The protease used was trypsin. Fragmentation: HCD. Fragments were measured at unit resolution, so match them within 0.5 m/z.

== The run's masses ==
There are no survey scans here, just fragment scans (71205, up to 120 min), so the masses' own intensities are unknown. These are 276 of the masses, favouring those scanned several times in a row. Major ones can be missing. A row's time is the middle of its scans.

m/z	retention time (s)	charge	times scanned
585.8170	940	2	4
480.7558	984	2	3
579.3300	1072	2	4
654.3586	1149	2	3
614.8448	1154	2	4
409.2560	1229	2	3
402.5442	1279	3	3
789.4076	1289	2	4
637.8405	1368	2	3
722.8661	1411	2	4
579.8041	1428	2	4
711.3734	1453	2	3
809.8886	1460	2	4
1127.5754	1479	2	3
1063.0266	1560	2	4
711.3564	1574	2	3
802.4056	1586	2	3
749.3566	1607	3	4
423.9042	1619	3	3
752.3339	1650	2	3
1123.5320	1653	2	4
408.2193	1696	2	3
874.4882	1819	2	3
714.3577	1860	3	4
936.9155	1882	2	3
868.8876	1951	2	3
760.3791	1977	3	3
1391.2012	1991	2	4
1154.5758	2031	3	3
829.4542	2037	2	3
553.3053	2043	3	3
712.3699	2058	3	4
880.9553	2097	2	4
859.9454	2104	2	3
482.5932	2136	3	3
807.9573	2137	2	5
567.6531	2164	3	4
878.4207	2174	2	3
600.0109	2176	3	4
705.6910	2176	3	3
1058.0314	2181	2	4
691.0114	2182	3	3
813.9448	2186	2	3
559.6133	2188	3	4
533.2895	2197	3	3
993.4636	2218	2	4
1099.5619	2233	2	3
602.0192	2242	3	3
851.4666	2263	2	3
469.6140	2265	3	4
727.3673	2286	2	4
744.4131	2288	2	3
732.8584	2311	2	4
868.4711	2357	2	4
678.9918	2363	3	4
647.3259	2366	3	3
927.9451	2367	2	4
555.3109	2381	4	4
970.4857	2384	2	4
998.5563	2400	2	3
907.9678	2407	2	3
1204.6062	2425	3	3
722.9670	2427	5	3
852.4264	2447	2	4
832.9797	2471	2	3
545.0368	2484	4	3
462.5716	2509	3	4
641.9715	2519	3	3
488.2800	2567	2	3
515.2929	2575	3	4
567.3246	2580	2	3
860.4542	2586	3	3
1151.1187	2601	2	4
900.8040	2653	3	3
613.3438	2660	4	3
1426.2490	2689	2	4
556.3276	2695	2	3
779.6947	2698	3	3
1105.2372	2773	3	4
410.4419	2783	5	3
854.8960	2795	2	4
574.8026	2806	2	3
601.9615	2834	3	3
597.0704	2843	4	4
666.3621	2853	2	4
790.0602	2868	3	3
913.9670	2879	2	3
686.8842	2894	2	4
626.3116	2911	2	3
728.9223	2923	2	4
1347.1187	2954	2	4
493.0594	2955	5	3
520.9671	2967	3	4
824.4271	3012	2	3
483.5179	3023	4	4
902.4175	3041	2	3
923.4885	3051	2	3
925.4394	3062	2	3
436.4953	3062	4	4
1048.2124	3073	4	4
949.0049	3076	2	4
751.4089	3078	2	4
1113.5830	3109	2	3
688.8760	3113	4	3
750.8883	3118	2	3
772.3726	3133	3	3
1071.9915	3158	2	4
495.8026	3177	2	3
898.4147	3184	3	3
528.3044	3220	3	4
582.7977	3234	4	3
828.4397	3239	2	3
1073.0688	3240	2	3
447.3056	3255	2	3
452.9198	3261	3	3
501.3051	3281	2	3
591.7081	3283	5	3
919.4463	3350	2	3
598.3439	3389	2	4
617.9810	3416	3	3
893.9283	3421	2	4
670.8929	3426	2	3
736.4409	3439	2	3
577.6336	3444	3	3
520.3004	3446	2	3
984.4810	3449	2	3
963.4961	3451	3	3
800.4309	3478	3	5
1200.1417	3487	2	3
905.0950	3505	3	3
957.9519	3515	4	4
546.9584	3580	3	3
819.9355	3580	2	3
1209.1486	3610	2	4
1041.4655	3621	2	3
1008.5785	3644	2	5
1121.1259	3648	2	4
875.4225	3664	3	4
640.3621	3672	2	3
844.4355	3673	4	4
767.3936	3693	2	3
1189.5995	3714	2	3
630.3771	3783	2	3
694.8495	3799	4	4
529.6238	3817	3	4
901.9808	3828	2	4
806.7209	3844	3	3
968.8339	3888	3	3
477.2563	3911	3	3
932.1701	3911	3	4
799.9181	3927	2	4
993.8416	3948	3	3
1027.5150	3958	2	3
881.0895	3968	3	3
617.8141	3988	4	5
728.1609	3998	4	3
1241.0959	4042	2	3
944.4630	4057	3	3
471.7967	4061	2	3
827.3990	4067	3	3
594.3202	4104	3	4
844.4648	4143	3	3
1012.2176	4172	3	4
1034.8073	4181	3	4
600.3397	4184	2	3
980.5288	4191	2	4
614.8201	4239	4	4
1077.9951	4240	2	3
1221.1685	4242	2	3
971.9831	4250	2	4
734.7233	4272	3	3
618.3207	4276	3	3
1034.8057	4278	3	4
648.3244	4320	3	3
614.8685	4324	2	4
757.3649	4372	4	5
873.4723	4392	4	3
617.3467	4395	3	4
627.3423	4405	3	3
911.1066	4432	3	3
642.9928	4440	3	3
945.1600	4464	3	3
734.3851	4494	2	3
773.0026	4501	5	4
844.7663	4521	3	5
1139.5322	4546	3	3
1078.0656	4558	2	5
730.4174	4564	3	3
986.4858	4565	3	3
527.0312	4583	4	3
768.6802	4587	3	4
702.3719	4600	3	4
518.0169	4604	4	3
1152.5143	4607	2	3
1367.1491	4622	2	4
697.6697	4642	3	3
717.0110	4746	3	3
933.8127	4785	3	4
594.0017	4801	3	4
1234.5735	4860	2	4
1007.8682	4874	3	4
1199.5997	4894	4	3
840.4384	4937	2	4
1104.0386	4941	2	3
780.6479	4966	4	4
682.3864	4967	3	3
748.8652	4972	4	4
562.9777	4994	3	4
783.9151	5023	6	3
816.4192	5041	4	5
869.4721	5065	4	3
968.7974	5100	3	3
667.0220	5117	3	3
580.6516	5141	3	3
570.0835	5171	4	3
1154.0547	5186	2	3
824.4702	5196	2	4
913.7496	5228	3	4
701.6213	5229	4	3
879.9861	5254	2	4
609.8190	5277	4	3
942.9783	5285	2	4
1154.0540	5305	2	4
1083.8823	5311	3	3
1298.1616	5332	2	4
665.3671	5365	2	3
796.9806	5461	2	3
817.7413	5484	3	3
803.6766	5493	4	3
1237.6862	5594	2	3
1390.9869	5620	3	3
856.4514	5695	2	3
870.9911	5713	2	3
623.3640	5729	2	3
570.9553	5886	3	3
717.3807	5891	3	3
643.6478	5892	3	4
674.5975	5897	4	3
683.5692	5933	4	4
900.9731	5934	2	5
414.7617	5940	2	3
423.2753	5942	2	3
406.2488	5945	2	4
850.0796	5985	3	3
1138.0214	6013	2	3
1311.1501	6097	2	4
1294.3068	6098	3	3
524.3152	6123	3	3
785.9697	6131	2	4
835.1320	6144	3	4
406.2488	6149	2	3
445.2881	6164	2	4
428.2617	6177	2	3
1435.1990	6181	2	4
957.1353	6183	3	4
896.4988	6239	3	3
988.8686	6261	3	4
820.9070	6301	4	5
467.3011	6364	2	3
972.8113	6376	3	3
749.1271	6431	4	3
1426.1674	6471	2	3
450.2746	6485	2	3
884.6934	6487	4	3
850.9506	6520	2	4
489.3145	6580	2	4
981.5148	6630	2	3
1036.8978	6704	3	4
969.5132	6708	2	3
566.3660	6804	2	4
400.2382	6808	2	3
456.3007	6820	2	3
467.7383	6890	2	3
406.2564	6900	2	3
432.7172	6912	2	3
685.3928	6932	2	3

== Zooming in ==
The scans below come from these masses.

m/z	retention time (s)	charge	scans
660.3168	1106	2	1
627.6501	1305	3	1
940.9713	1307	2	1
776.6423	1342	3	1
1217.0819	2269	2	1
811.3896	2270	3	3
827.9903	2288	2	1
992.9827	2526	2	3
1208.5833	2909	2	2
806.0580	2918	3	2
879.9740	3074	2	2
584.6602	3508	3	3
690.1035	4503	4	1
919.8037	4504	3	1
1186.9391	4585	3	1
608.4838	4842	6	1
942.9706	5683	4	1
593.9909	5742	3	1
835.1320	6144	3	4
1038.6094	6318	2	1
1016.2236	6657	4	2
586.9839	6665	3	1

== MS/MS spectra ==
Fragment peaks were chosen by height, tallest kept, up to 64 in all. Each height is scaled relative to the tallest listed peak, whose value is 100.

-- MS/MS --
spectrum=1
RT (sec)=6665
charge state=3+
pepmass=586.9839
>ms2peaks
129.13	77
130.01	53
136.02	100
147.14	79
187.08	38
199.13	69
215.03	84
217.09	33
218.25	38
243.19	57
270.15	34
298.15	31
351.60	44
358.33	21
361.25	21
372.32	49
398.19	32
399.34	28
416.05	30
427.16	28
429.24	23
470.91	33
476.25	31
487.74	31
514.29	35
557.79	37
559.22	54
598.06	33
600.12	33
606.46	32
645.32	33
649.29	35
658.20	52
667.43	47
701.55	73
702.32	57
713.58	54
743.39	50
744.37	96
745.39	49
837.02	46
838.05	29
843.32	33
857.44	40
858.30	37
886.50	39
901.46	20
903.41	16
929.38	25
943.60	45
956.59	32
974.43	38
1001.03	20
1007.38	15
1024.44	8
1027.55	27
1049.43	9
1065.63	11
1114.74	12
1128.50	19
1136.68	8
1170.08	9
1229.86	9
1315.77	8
Hits: {"ESVQSNSAVLVHFTLK": "high"}
Fragment annotation:
129.13	y1-H2O
147.14	y1
217.09	b2
361.25	y3
372.32	y10 3+
427.16	b4-NH3
429.24	y7 2+
514.29	y9 2+
557.79	y10 2+ or b11 2+
645.32	y5 or b6
658.20	y12 2+
744.37	y6
745.39	y6 iso1
857.44	y7
956.59	y8
1027.55	y9
1114.74	y10
1315.77	y12

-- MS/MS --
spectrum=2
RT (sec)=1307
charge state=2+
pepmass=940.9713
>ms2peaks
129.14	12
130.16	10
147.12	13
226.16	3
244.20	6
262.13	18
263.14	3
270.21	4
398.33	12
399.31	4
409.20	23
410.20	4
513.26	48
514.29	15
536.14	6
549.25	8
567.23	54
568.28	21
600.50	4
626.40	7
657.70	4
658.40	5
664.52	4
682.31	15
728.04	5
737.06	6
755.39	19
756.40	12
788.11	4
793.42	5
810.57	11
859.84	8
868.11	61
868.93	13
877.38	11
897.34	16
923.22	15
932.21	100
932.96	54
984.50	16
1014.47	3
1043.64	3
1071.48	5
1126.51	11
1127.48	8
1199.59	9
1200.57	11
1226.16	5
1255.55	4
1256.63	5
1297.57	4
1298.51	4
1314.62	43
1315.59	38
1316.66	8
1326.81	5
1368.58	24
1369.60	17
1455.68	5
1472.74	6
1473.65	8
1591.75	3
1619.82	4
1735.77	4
Hits: {"RLKDLETQSQDGTFDK": "high"}
Fragment annotation:
129.14	a1 or y1-H2O
147.12	y1
244.20	y2-H2O
262.13	y2
270.21	b2
398.33	b3
399.31	b3 iso1
409.20	y3
410.20	y3 iso1
513.26	b4
514.29	b4 iso1
549.25	y5-H2O
567.23	y5
568.28	y5 iso1
626.40	b5
682.31	y6
755.39	b6
756.40	b6 iso1
793.42	y7-NH3
868.11	b15 2+
897.34	y8
932.21	precursor-H2O 2+
984.50	b8
1071.48	b9
1126.51	y10
1127.48	y10 iso1
1199.59	b10
1255.55	y11
1297.57	b11-NH3
1298.51	b11-NH3 iso1
1314.62	b11
1315.59	b11 iso1
1368.58	y12
1369.60	y12 iso1
1455.68	b13-NH3
1472.74	b13
1591.75	a14
1619.82	b14

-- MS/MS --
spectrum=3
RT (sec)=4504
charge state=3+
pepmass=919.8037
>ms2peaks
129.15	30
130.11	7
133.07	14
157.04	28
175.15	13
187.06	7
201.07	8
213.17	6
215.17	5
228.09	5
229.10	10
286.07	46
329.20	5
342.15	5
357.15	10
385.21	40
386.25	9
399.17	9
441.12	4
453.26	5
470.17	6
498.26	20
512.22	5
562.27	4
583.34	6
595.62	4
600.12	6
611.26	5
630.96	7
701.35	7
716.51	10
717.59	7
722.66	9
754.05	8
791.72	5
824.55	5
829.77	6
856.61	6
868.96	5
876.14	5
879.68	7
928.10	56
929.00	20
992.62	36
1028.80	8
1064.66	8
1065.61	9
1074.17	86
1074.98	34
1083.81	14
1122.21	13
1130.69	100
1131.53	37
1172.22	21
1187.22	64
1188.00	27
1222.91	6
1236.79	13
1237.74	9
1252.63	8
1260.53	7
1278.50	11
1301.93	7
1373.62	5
Hits: {"GVEVIIYEPVMKEDSFFNSRLER": "fairly high"}
Fragment annotation:
129.15	a2
157.04	b2
175.15	y1
286.07	b3
357.15	a4
385.21	b4
386.25	b4 iso1
399.17	y3-H2O
498.26	b5
583.34	a6
611.26	b6
716.51	y17 3+
754.05	y18 3+
791.72	y19 3+
829.77	y13 2+
879.68	y14 2+
928.10	y15 2+
992.62	y16 2+ or b17 2+
1074.17	y17 2+
1130.69	y18 2+
1187.22	y19 2+
1236.79	y20 2+
1252.63	y10-H2O

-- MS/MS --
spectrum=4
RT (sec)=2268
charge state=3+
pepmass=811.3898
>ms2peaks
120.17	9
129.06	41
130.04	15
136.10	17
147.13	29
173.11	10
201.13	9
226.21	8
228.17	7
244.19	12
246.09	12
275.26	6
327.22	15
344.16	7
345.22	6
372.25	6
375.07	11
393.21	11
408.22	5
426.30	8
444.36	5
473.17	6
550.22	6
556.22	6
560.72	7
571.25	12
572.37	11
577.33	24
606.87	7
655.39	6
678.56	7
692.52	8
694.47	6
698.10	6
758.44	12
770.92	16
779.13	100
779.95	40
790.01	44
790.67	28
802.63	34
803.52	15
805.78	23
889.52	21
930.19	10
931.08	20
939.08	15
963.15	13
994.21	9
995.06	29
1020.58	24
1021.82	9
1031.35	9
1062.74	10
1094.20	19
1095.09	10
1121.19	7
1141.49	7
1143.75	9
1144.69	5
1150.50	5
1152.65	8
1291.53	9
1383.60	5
Hits: {"KGSVTVFDSQGNAHDM[+15.9949]SVYFVK": "high"}
Fragment annotation:
120.17	immonium F
129.06	y1-H2O
136.10	immonium Y
147.13	y1
228.17	y2-H2O
246.09	y2
344.16	a4
372.25	b4
393.21	y3
473.17	b5
556.22	y4
571.25	y9 2+
606.87	y10 2+
655.39	y5
692.52	y12 2+
805.78	precursor-H2O 3+
889.52	y7 or b17 2+
931.08	y16 2+
939.08	b18 2+
1020.58	b19 2+
1031.35	y18 2+ or b10-H2O
1094.20	b20 2+
1141.49	y9
1143.75	b21 2+ or y21-H2O 2+
1152.65	y21 2+
1291.53	b13
1383.60	y12

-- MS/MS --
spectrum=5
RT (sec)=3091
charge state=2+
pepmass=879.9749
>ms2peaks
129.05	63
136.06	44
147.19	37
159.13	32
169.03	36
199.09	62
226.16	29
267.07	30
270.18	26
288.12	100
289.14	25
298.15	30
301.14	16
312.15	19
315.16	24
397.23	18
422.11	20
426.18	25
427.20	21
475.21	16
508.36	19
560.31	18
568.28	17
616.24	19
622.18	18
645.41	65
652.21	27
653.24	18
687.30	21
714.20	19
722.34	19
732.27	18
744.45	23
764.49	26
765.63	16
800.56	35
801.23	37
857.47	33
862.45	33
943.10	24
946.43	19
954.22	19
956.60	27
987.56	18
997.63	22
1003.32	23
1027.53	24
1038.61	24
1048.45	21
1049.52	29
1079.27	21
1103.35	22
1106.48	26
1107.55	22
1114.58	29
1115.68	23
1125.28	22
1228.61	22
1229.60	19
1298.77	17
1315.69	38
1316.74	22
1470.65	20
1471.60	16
The same neutral mass as scan 1, in a different charge state, but 60 min earlier. The peaks in common include scan 1's y1, y6, y7, y8, y9 and y12.
Hits: {"ESVQSNSAVLVHFTLK": "high"}
Fragment annotation:
129.05	y1-H2O
147.19	y1
199.09	b2-H2O
288.12	a3
298.15	b3-H2O
426.18	b4-H2O
508.36	y4
645.41	y5 or b6
714.20	b7-H2O
722.34	y13 2+
732.27	b7
744.45	y6
857.47	y7
956.60	y8
987.56	a10
997.63	b10-H2O
1027.53	y9
1114.58	b11 or y10
1228.61	y11
1229.60	y11 iso1
1298.77	y12-NH3
1315.69	y12
1316.74	y12 iso1

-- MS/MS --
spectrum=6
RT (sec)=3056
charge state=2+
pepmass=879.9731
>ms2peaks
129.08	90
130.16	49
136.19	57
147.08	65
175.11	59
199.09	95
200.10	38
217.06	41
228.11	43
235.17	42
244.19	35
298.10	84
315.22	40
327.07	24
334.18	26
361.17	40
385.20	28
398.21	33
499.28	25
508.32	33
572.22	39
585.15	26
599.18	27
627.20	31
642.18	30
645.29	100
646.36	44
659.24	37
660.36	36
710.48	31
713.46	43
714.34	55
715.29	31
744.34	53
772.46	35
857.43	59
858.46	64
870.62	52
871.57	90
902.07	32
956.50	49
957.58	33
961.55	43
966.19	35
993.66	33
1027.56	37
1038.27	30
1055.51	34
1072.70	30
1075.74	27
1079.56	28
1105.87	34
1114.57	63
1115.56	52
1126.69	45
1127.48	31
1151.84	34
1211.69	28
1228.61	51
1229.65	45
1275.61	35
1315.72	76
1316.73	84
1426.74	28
The same neutral mass as scan 1, at another charge, but 60 min earlier. The peaks in common include that scan's y1, y3, y6, y7, y8, y9, y10 and y12.
Hits: {"ESVQSNSAVLVHFTLK": "high"}
Fragment annotation:
147.08	y1
217.06	b2
298.10	b3-H2O
361.17	y3
508.32	y4
627.20	b6-H2O
645.29	y5
646.36	y5 iso1
744.34	y6
857.43	y7
870.62	precursor-H2O 2+
956.50	y8
957.58	y8 iso1
1027.56	y9
1114.57	y10
1115.56	y10 iso1
1211.69	y11-NH3
1228.61	y11
1229.65	y11 iso1
1315.72	y12
1426.74	y13-NH3

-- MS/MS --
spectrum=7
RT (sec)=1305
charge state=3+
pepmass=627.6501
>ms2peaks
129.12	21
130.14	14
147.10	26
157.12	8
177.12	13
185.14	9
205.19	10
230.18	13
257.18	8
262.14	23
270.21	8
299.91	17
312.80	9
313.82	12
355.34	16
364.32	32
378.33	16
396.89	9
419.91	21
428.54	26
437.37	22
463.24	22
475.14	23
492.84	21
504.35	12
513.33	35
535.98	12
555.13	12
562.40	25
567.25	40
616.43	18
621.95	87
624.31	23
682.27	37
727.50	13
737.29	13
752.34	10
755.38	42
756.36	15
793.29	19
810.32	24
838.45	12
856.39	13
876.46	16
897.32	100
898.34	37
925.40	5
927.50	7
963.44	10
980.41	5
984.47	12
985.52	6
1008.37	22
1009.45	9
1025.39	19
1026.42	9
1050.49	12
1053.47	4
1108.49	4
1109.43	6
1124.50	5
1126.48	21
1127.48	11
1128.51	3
Same neutral mass as scan 2, in a different charge state and at about the same time. Shared peaks include that scan's b6, b8, y1, y2, y5, y6, y8 and y10.
Hits: {"RLKDLETQSQDGTFDK": "high"}
Fragment annotation:
129.12	a1 or y1-H2O
147.10	y1
205.19	y3 2+
257.18	b4 2+
262.14	y2
270.21	b2
313.82	b5 2+
378.33	b6 2+
492.84	b8 2+
504.35	y9-H2O 2+
513.33	b4 or y9 2+
567.25	y5
621.95	precursor-H2O 3+
682.27	y6
755.38	b6
756.36	b6 iso1
793.29	y7-NH3
810.32	y7
838.45	b7-H2O
856.39	b7
897.32	y8
898.34	y8 iso1
984.47	b8
985.52	b8 iso1
1008.37	y9-NH3
1009.45	y9-NH3 iso1
1025.39	y9
1026.42	y9 iso1
1053.47	b9-H2O
1108.49	y10-H2O
1109.43	y10-NH3
1126.48	y10
1127.48	y10 iso1

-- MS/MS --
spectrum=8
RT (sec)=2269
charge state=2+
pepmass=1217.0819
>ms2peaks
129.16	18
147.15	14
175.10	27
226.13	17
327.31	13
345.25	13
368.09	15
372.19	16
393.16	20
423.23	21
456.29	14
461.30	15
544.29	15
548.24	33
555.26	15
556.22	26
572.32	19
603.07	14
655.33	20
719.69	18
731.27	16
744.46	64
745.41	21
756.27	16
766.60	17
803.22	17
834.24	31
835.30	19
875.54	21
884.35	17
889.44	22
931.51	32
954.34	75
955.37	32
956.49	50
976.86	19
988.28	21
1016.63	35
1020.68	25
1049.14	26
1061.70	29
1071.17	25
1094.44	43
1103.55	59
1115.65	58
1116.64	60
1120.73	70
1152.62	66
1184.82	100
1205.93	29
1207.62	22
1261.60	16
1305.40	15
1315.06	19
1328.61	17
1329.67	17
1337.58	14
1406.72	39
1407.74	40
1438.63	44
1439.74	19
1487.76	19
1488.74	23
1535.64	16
Hits: {"KGSVTVFDSQGNAHDM[+15.9949]SVYFVK isolated at M+1": "fairly high"}
Fragment annotation:
147.15	y1
372.19	b4
393.16	y3
456.29	b5-NH3
544.29	a6
555.26	b6-NH3
556.22	y4
572.32	b6
655.33	y5
756.27	y13 2+
834.24	b8
835.30	b8 iso1
889.44	y7
1049.14	b10
1152.62	y21 2+
1207.62	precursor-H2O 2+

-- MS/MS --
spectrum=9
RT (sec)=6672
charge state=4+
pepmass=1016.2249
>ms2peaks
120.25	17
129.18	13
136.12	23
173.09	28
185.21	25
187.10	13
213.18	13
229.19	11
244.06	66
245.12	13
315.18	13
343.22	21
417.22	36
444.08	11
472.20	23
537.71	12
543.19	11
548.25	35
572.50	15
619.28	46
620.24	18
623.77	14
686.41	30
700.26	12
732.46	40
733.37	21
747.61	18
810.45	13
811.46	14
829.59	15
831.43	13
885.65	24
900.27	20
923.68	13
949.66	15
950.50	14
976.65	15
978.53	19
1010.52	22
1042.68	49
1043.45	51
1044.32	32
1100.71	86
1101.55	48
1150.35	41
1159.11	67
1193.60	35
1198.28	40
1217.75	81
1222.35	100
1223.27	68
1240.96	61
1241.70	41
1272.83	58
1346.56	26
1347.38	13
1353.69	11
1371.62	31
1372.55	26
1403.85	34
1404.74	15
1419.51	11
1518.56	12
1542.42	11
Hits: {"DGAVEAEDRVTIDFTGSVDGEEFEGGKASDFVLAMGQGR": "high"}
Fragment annotation:
173.09	b2
244.06	b3
315.18	a4
343.22	b4
417.22	y4
472.20	b5
543.19	b6
548.25	y5
572.50	b11 2+
619.28	y6
620.24	y6 iso1
686.41	b13 2+
732.46	y7
733.37	y7 iso1
747.61	y15 2+
810.45	b15 2+
831.43	y8
885.65	y17 2+
978.53	y9
1043.45	y20 2+
1100.71	y21 2+
1150.35	y22 2+
1193.60	y23 2+
1222.35	y24 2+
1240.96	y35 3+
1272.83	y25 2+
1346.56	y26 2+
1353.69	b13-H2O
1371.62	b13
1372.55	b13 iso1
1403.85	y27 2+
1518.56	b14

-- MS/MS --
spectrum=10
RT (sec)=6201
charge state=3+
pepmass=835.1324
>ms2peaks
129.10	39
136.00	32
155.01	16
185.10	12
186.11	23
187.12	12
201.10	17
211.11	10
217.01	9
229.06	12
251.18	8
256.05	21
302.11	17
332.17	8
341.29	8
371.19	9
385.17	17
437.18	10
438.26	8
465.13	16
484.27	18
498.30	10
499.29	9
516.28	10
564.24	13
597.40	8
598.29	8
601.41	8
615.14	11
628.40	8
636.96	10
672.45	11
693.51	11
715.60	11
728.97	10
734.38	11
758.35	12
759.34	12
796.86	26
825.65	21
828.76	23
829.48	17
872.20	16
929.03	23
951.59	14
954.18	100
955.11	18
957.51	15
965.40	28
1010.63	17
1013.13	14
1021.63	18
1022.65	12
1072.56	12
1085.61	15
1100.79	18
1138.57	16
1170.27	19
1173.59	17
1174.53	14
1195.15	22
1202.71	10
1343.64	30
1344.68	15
Hits: {"VGVLDIPGFYVGLTDDVKVQLQK": "high"}
Fragment annotation:
129.10	a2 or y1-H2O
136.00	immonium Y
256.05	b3
371.19	y3-NH3
484.27	b5
498.30	y4-H2O
516.28	y4
615.14	y5
672.45	y12 2+
954.18	y17 2+
957.51	y8
1010.63	y18 2+
1072.56	y9
1170.27	b22-H2O 2+
1173.59	y10
1174.53	y10 iso1
1202.71	y22 2+
1343.64	y12
1344.68	y12 iso1

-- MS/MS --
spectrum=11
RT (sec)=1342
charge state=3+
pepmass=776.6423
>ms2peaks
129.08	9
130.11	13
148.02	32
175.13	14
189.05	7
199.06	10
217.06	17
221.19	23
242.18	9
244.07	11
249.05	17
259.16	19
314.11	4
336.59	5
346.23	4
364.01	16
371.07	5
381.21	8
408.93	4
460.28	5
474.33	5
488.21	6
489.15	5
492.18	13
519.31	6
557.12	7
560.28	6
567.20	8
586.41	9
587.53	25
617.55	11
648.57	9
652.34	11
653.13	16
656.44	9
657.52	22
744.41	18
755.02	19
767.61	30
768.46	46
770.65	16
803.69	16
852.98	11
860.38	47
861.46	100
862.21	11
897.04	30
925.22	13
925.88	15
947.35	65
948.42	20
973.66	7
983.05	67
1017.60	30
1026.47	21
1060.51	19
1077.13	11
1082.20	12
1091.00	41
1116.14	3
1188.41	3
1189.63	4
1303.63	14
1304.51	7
Hits: {"ERRDDFANETADDADAGDSEE": "high"}
Fragment annotation:
130.11	y1-H2O
148.02	y1
259.16	y2-H2O
336.59	b5 2+
346.23	y3-H2O
364.01	y3
474.33	b12 3+
557.12	b4
567.20	b9 2+
617.55	b17 3+ or b10 2+
653.13	b11 2+
768.46	b13 2+
770.65	precursor-H2O 3+
803.69	b14 2+
861.46	b15 2+
897.04	b16 2+
925.22	b17 2+
983.05	b18 2+
1017.60	b19-H2O 2+
1026.47	b19 2+
1082.20	b20-H2O 2+
1091.00	b20 2+

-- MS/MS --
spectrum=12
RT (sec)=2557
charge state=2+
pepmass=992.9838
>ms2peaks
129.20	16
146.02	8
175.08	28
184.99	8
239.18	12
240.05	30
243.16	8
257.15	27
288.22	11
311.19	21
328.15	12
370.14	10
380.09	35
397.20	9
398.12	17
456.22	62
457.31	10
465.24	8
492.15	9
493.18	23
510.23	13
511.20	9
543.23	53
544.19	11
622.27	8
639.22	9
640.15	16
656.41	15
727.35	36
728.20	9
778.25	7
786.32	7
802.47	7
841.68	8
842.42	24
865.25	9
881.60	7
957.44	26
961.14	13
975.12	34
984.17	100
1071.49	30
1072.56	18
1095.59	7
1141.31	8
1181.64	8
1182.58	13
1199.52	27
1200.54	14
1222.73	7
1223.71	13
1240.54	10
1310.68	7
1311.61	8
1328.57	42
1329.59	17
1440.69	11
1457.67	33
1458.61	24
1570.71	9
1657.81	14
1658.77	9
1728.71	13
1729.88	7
Hits: not identified

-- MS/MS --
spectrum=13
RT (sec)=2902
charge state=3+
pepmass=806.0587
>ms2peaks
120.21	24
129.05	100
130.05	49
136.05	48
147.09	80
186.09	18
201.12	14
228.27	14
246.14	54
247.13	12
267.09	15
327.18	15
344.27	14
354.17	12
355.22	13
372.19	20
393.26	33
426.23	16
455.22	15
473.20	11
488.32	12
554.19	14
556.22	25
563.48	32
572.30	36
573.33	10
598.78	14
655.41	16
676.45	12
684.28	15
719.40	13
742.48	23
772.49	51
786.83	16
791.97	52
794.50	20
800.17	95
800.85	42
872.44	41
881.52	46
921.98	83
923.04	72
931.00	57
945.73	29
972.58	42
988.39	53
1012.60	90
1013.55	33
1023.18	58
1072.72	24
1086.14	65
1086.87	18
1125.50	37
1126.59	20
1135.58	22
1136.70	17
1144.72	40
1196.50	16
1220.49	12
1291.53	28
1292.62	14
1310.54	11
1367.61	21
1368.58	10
Relative to scan 4, this peptide measures about 15.99 Da lighter. Shared peaks include that scan's b4, b5, b13, y1, y2, y3, y4 and y5. Shifted by that mass, divided by the ion's charge: that scan's b18 2+ to 931.00, b19 2+ to 1012.60, b20 2+ to 1086.14, y9 to 1125.50, y9 2+ to 563.48.
Hits: {"KGSVTVFDSQGNAHDMSVYFVK": "high"}
Fragment annotation:
129.05	y1-H2O
136.05	immonium Y
147.09	y1
186.09	b2
246.14	y2
354.17	b4-H2O
355.22	b4-NH3
372.19	b4
393.26	y3
455.22	b5-H2O
473.20	b5
556.22	y4
563.48	y9 2+
572.30	b6
573.33	b6 iso1
598.78	y10 2+
655.41	y5
684.28	y12 2+
719.40	b7
742.48	y6
772.49	b15 2+
791.97	y14 2+
800.17	precursor-H2O 3+
872.44	b17-H2O 2+
881.52	b17 2+
921.98	b18-H2O 2+
931.00	b18 2+
972.58	y17 2+
988.39	y8
1012.60	b19 2+
1023.18	y18 2+
1072.72	y19 2+
1086.14	b20 2+
1125.50	y9
1126.59	y9 iso1
1135.58	b21 2+ or y21-H2O 2+
1144.72	y21 2+
1196.50	y10
1220.49	b12
1291.53	b13
1292.62	b13 iso1
1310.54	y11
1367.61	y12
1368.58	y12 iso1

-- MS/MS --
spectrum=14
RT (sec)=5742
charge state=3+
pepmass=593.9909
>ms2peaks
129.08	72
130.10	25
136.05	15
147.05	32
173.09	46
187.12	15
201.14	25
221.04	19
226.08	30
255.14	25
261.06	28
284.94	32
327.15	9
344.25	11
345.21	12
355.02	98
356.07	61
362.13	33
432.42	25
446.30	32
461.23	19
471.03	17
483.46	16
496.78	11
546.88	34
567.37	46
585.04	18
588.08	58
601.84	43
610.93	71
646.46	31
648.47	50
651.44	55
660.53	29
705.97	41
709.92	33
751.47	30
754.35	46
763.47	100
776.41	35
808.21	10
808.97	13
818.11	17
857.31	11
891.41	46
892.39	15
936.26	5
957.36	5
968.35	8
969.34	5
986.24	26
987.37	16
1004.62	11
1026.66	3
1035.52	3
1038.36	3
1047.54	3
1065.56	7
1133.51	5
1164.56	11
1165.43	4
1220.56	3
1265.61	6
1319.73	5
Hits: {"[+27.9949]-ILDDLRHLESVVTNK": "medium"}
Fragment annotation:
129.08	y1-H2O
147.05	y1
255.14	b2
261.06	y2
345.21	y3-NH3
362.13	y3
446.30	b7 2+
461.23	y4
471.03	y12 3+
546.88	y14 3+
567.37	b9 2+
588.08	precursor-H2O 3+
601.84	b10-H2O 2+
610.93	b10 2+
648.47	y11 2+
651.44	b11-H2O 2+
660.53	b11 2+
705.97	y12 2+
709.92	b12 2+
751.47	b13-H2O 2+
754.35	b6
763.47	y13 2+
776.41	y7
891.41	b7
892.39	b7 iso1
1004.62	b8
1026.66	y9
1133.51	b9
1164.56	y10-H2O
1165.43	y10-H2O iso1
1220.56	b10
1319.73	b11

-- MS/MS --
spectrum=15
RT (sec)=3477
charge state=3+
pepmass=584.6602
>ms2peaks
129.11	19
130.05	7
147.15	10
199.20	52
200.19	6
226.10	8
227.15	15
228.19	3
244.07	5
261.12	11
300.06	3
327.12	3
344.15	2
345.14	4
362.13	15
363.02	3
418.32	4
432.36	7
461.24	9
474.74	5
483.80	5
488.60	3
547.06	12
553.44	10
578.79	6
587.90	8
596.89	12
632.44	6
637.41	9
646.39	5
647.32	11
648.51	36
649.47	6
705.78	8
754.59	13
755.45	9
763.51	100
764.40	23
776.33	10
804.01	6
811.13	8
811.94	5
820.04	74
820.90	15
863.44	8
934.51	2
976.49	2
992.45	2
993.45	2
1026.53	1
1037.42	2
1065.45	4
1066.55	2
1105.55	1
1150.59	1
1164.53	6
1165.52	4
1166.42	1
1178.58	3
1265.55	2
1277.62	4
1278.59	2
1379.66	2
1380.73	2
Hits: {"ILDDLRHLESVVTNK": "high"}
Fragment annotation:
129.11	y1-H2O
147.15	y1
199.20	a2
227.15	b2
244.07	y2-NH3
261.12	y2
344.15	y3-H2O
345.14	y3-NH3
362.13	y3
363.02	y3 iso1
432.36	b7 2+
461.24	y4
547.06	y14 3+
553.44	b9 2+
578.79	precursor-H2O 3+
587.90	b10-H2O 2+
596.89	b10 2+
637.41	b11-H2O 2+
646.39	b11 2+
647.32	y6
648.51	y11 2+
705.78	y12 2+
754.59	y13-H2O 2+
763.51	y13 2+
776.33	y7
820.04	y14 2+
863.44	b7
976.49	b8
1026.53	y9
1105.55	b9

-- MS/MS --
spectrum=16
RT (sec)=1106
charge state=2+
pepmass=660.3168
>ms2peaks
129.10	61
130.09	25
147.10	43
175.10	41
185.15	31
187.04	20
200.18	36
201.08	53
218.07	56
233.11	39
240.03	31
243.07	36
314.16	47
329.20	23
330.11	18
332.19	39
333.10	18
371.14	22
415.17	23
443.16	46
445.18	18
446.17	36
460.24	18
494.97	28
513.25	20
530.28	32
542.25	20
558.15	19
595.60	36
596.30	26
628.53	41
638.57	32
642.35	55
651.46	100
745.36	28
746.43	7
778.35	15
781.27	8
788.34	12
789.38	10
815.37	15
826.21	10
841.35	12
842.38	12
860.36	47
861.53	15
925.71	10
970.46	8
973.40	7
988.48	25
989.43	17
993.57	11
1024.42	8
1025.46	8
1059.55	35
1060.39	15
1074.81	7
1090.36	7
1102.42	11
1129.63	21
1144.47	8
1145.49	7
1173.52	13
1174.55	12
Hits: {"EMAQDELREAK": "high"}
Fragment annotation:
129.10	y1-H2O
147.10	y1
200.18	y2-H2O
201.08	y2-NH3
218.07	y2
233.11	a2
243.07	b2-H2O
314.16	b3-H2O
329.20	y3-H2O
332.19	b3
443.16	b4-NH3
460.24	b4
494.97	y8 2+
530.28	y9 2+
558.15	b5-NH3
651.46	precursor-H2O 2+
745.36	y6
746.43	y6 iso1
842.38	y7-H2O
860.36	y7
861.53	y7 iso1
970.46	y8-H2O
973.40	b8
988.48	y8
989.43	y8 iso1
1059.55	y9
1060.39	y9 iso1
1102.42	b9
1173.52	b10
1174.55	b10 iso1

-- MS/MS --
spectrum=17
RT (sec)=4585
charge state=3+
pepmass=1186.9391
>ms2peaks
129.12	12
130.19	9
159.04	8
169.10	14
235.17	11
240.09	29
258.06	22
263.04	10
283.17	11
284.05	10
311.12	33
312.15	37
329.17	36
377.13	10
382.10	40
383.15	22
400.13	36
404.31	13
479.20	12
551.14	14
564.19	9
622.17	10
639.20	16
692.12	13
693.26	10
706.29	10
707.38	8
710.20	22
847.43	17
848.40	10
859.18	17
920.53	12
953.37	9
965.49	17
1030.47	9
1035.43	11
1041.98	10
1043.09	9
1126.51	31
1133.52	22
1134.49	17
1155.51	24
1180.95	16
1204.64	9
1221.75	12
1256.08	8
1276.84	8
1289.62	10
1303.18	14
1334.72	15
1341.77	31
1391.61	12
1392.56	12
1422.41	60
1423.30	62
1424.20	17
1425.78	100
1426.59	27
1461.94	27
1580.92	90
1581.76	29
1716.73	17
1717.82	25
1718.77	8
Hits: {"QEAAPAAAPAPAAGVKEVNVPDIGGDEVEVTEVMVK": "fairly high"}
Fragment annotation:
129.12	y1-H2O
240.09	b2-H2O
258.06	b2
311.12	b3-H2O
312.15	b3-NH3
329.17	b3
377.13	y3
382.10	b4-H2O
400.13	b4
404.31	b9 2+
479.20	b5-H2O
551.14	b6-NH3
622.17	b7-NH3
639.20	b7
706.29	y6
710.20	b8
859.18	y16 2+
965.49	y18 2+
1180.95	precursor-H2O 3+
1221.75	y23 2+
1334.72	y12
1391.61	y13
1392.56	y13 iso1
1716.73	y16

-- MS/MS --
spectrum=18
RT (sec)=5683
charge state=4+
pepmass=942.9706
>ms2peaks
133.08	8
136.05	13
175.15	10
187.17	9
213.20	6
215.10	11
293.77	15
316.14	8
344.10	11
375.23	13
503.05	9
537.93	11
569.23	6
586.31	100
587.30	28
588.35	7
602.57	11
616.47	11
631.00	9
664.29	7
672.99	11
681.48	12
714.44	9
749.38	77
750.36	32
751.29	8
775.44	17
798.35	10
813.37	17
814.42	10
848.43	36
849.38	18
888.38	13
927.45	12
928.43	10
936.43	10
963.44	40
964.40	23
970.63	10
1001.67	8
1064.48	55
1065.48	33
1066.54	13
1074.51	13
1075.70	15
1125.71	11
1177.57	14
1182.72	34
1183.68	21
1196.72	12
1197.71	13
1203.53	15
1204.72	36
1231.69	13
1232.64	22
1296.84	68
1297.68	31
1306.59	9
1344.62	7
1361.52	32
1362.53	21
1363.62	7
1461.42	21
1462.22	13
Hits: {"TENNRVVNFEGTPDMIGKFVDVEITDVYPNSLR": "high"}
Fragment annotation:
136.05	immonium Y
175.15	y1
213.20	b2-H2O
293.77	y5 2+
375.23	y3
537.93	b9 2+
569.23	y5-NH3
586.31	y5
587.30	y5 iso1
602.57	b10 2+
631.00	b11 2+
681.48	b12 2+
714.44	b6
749.38	y6
750.36	y6 iso1
813.37	b7
814.42	b7 iso1
848.43	y7
849.38	y7 iso1
927.45	b8
936.43	b25 3+
963.44	y8
964.40	y8 iso1
1064.48	y9
1065.48	y9 iso1
1074.51	b9
1075.70	b19 2+
1177.57	y10
1182.72	b21 2+
1203.53	b10
1204.72	y21 2+
1296.84	b23 2+
1306.59	y11
1361.52	b12
1362.53	b12 iso1
1461.42	b26 2+

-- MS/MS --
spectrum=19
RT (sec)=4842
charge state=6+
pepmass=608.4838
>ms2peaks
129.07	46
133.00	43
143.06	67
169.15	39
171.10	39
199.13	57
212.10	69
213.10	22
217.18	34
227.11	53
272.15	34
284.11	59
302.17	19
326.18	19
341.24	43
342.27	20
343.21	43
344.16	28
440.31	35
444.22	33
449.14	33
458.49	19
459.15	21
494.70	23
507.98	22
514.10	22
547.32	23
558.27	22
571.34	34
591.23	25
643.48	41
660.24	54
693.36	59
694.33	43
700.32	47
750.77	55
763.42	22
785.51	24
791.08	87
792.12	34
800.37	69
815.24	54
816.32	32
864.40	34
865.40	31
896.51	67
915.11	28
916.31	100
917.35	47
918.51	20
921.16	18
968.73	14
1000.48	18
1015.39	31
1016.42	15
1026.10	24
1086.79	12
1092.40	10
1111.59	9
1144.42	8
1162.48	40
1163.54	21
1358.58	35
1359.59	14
Hits: {"STIFPNMIGLTIAVHN[+0.9840]GRQHVPVFVTDEMVGHK": "medium", "STIFPNMIGLTIAVHNGR[+0.9840]QHVPVFVTDEMVGHK": "very low", "STIFPNMIGLTIAVHNGRQ[+0.9840]HVPVFVTDEMVGHK": "very low"}
Fragment annotation, assuming the first:
129.07	y1-H2O
171.10	y3 2+ or b2-H2O
284.11	y2
302.17	b3
341.24	y3
440.31	y4
449.14	b4
459.15	y8 2+
571.34	y5
660.24	b6
700.32	y6
815.24	y7
816.32	y7 iso1
915.11	y25 3+
916.31	y8
917.35	y8 iso1
968.73	y17 2+
1015.39	y9
1016.42	y9 iso1
1026.10	y18 2+ or b28 3+
1162.48	y10
1163.54	y10 iso1
1358.58	y12

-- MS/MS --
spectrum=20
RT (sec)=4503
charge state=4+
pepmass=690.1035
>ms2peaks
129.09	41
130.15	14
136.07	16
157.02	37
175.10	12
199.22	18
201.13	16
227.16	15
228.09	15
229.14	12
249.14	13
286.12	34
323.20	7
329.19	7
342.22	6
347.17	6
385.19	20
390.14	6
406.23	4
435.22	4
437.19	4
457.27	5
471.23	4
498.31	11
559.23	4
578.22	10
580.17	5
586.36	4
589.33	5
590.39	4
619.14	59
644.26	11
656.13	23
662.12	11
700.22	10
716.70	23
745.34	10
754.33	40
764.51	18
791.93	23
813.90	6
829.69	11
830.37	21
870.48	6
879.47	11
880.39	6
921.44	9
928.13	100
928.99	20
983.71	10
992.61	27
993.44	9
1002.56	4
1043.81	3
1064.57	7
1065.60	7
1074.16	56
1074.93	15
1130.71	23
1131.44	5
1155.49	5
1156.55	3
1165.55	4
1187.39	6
Same neutral mass as scan 3, at another charge and at about the same time. Recurring here: that scan's y14 2+, y15 2+, y17 2+, y17 3+, y18 2+, y18 3+, y19 2+ and y19 3+.
Hits: {"GVEVIIYEPVMKEDSFFNSRLER": "high"}
Fragment annotation:
129.09	a2
136.07	immonium Y
157.02	b2
175.10	y1
286.12	b3
385.19	b4
498.31	b5
578.22	y9 2+
619.14	y15 3+
662.12	y16 3+
700.22	y11 2+
716.70	y17 3+
754.33	y18 3+
764.51	y12 2+
791.93	y19 3+
830.37	y13 2+
870.48	y14-H2O 2+
879.47	y14 2+
921.44	y7
928.13	y15 2+
983.71	b17-H2O 2+ or y16-H2O 2+
992.61	y16 2+ or b17 2+
1074.16	y17 2+
1130.71	y18 2+
1155.49	y9
1156.55	y9 iso1
1187.39	y19 2+

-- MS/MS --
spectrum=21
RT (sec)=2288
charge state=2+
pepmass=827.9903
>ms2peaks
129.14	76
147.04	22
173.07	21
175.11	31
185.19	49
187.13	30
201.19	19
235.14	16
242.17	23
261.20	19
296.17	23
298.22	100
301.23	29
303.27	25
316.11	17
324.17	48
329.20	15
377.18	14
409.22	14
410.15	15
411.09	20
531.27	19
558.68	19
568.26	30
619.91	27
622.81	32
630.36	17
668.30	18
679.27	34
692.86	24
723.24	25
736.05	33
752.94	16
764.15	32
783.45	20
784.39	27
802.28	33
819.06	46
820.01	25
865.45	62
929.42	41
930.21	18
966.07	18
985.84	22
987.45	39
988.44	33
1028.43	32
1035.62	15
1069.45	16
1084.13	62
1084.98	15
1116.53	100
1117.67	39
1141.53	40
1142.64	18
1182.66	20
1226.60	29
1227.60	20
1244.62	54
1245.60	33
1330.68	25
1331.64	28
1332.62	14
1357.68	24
Hits: {"ALLLKEDEIVIDRK": "high"}
Fragment annotation:
129.14	y1-H2O
147.04	y1
185.19	b2
298.22	b3
303.27	y2
531.27	y4
558.68	y9 2+
622.81	y10 2+
630.36	y5
668.30	b6
679.27	y11 2+
736.05	y12 2+
783.45	b7
819.06	precursor-H2O 2+
987.45	y8
1116.53	y9
1117.67	y9 iso1
1226.60	y10-H2O
1244.62	y10
1245.60	y10 iso1
1357.68	y11

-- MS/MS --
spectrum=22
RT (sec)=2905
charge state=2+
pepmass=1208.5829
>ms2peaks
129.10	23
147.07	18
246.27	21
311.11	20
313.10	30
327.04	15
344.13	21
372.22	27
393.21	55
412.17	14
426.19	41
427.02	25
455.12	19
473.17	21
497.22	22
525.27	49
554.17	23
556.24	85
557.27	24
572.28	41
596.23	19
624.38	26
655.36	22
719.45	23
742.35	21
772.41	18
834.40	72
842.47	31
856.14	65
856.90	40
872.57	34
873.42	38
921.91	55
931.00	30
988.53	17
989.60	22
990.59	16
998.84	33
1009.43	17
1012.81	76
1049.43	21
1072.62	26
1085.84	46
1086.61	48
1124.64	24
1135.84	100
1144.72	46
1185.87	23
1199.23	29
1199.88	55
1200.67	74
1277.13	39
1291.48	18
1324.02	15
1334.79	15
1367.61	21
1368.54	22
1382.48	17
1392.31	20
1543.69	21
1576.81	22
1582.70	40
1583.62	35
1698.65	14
Same neutral mass as scan 13, at another charge and at about the same time. Shared peaks include that scan's y3, y4, y5, y6, y8, y12, y19 2+ and y21 2+.
Hits: {"KGSVTVFDSQGNAHDMSVYFVK": "high"}
Fragment annotation:
129.10	y1-H2O
147.07	y1
246.27	y2
344.13	a4
372.22	b4
393.21	y3
455.12	b5-H2O
473.17	b5
554.17	b6-H2O or b11 2+
556.24	y4
557.27	y4 iso1
572.28	b6
655.36	y5
719.45	b7
742.35	y6
772.41	b15 2+
834.40	b8
873.42	y7
931.00	b18 2+
988.53	y8
1049.43	b10
1072.62	y19 2+
1144.72	y21 2+
1199.88	precursor-H2O 2+
1291.48	b13
1367.61	y12
1368.54	y12 iso1
1543.69	b15
1582.70	y14
1583.62	y14 iso1

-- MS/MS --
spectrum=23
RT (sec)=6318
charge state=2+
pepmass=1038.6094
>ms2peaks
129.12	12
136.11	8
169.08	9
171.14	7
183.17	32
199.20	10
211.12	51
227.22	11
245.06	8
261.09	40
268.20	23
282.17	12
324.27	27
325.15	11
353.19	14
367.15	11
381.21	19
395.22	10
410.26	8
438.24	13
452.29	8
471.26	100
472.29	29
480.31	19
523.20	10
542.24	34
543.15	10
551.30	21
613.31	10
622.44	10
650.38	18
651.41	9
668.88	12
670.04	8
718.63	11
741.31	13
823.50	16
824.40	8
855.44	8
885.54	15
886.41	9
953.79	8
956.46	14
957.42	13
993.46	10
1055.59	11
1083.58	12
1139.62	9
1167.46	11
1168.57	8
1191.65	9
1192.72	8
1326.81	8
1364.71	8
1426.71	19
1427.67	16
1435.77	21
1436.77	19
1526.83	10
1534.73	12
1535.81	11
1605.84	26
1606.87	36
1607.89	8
Hits: {"GLPLGLVTNKPTPFVAPLLE": "high"}
Fragment annotation:
171.14	b2
261.09	y2
268.20	b3
353.19	a4
381.21	b4
410.26	a5
438.24	b5
471.26	y4
472.29	y4 iso1
542.24	y5
543.15	y5 iso1
551.30	b6
622.44	a7
650.38	b7
651.41	b7 iso1
885.54	y8
886.41	y8 iso1
953.79	y18 2+
993.46	b10
1083.58	y10
1191.65	b12
1192.72	b12 iso1
1426.71	y13
1427.67	y13 iso1
1435.77	b14
1436.77	b14 iso1
1534.73	b15
1535.81	b15 iso1
1605.84	b16

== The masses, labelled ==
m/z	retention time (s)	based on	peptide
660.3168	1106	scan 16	EMAQDELREAK
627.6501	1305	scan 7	RLKDLETQSQDGTFDK
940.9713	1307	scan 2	RLKDLETQSQDGTFDK
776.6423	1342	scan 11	ERRDDFANETADDADAGDSEE
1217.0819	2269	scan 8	KGSVTVFDSQGNAHDM[+15.9949]SVYFVK isolated at M+1
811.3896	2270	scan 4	KGSVTVFDSQGNAHDM[+15.9949]SVYFVK
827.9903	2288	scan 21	ALLLKEDEIVIDRK
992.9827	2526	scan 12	unlabelled
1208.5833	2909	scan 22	KGSVTVFDSQGNAHDMSVYFVK
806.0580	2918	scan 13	KGSVTVFDSQGNAHDMSVYFVK
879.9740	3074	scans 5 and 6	ESVQSNSAVLVHFTLK
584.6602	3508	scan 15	ILDDLRHLESVVTNK
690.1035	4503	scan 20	GVEVIIYEPVMKEDSFFNSRLER
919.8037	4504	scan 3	GVEVIIYEPVMKEDSFFNSRLER
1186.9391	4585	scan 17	QEAAPAAAPAPAAGVKEVNVPDIGGDEVEVTEVMVK
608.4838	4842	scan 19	STIFPNMIGLTIAVHN[+0.9840]GRQHVPVFVTDEMVGHK (site uncertain)
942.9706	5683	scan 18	TENNRVVNFEGTPDMIGKFVDVEITDVYPNSLR
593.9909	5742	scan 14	[+27.9949]-ILDDLRHLESVVTNK (uncertain)
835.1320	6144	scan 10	VGVLDIPGFYVGLTDDVKVQLQK
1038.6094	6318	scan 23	GLPLGLVTNKPTPFVAPLLE
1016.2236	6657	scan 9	DGAVEAEDRVTIDFTGSVDGEEFEGGKASDFVLAMGQGR
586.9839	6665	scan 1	ESVQSNSAVLVHFTLK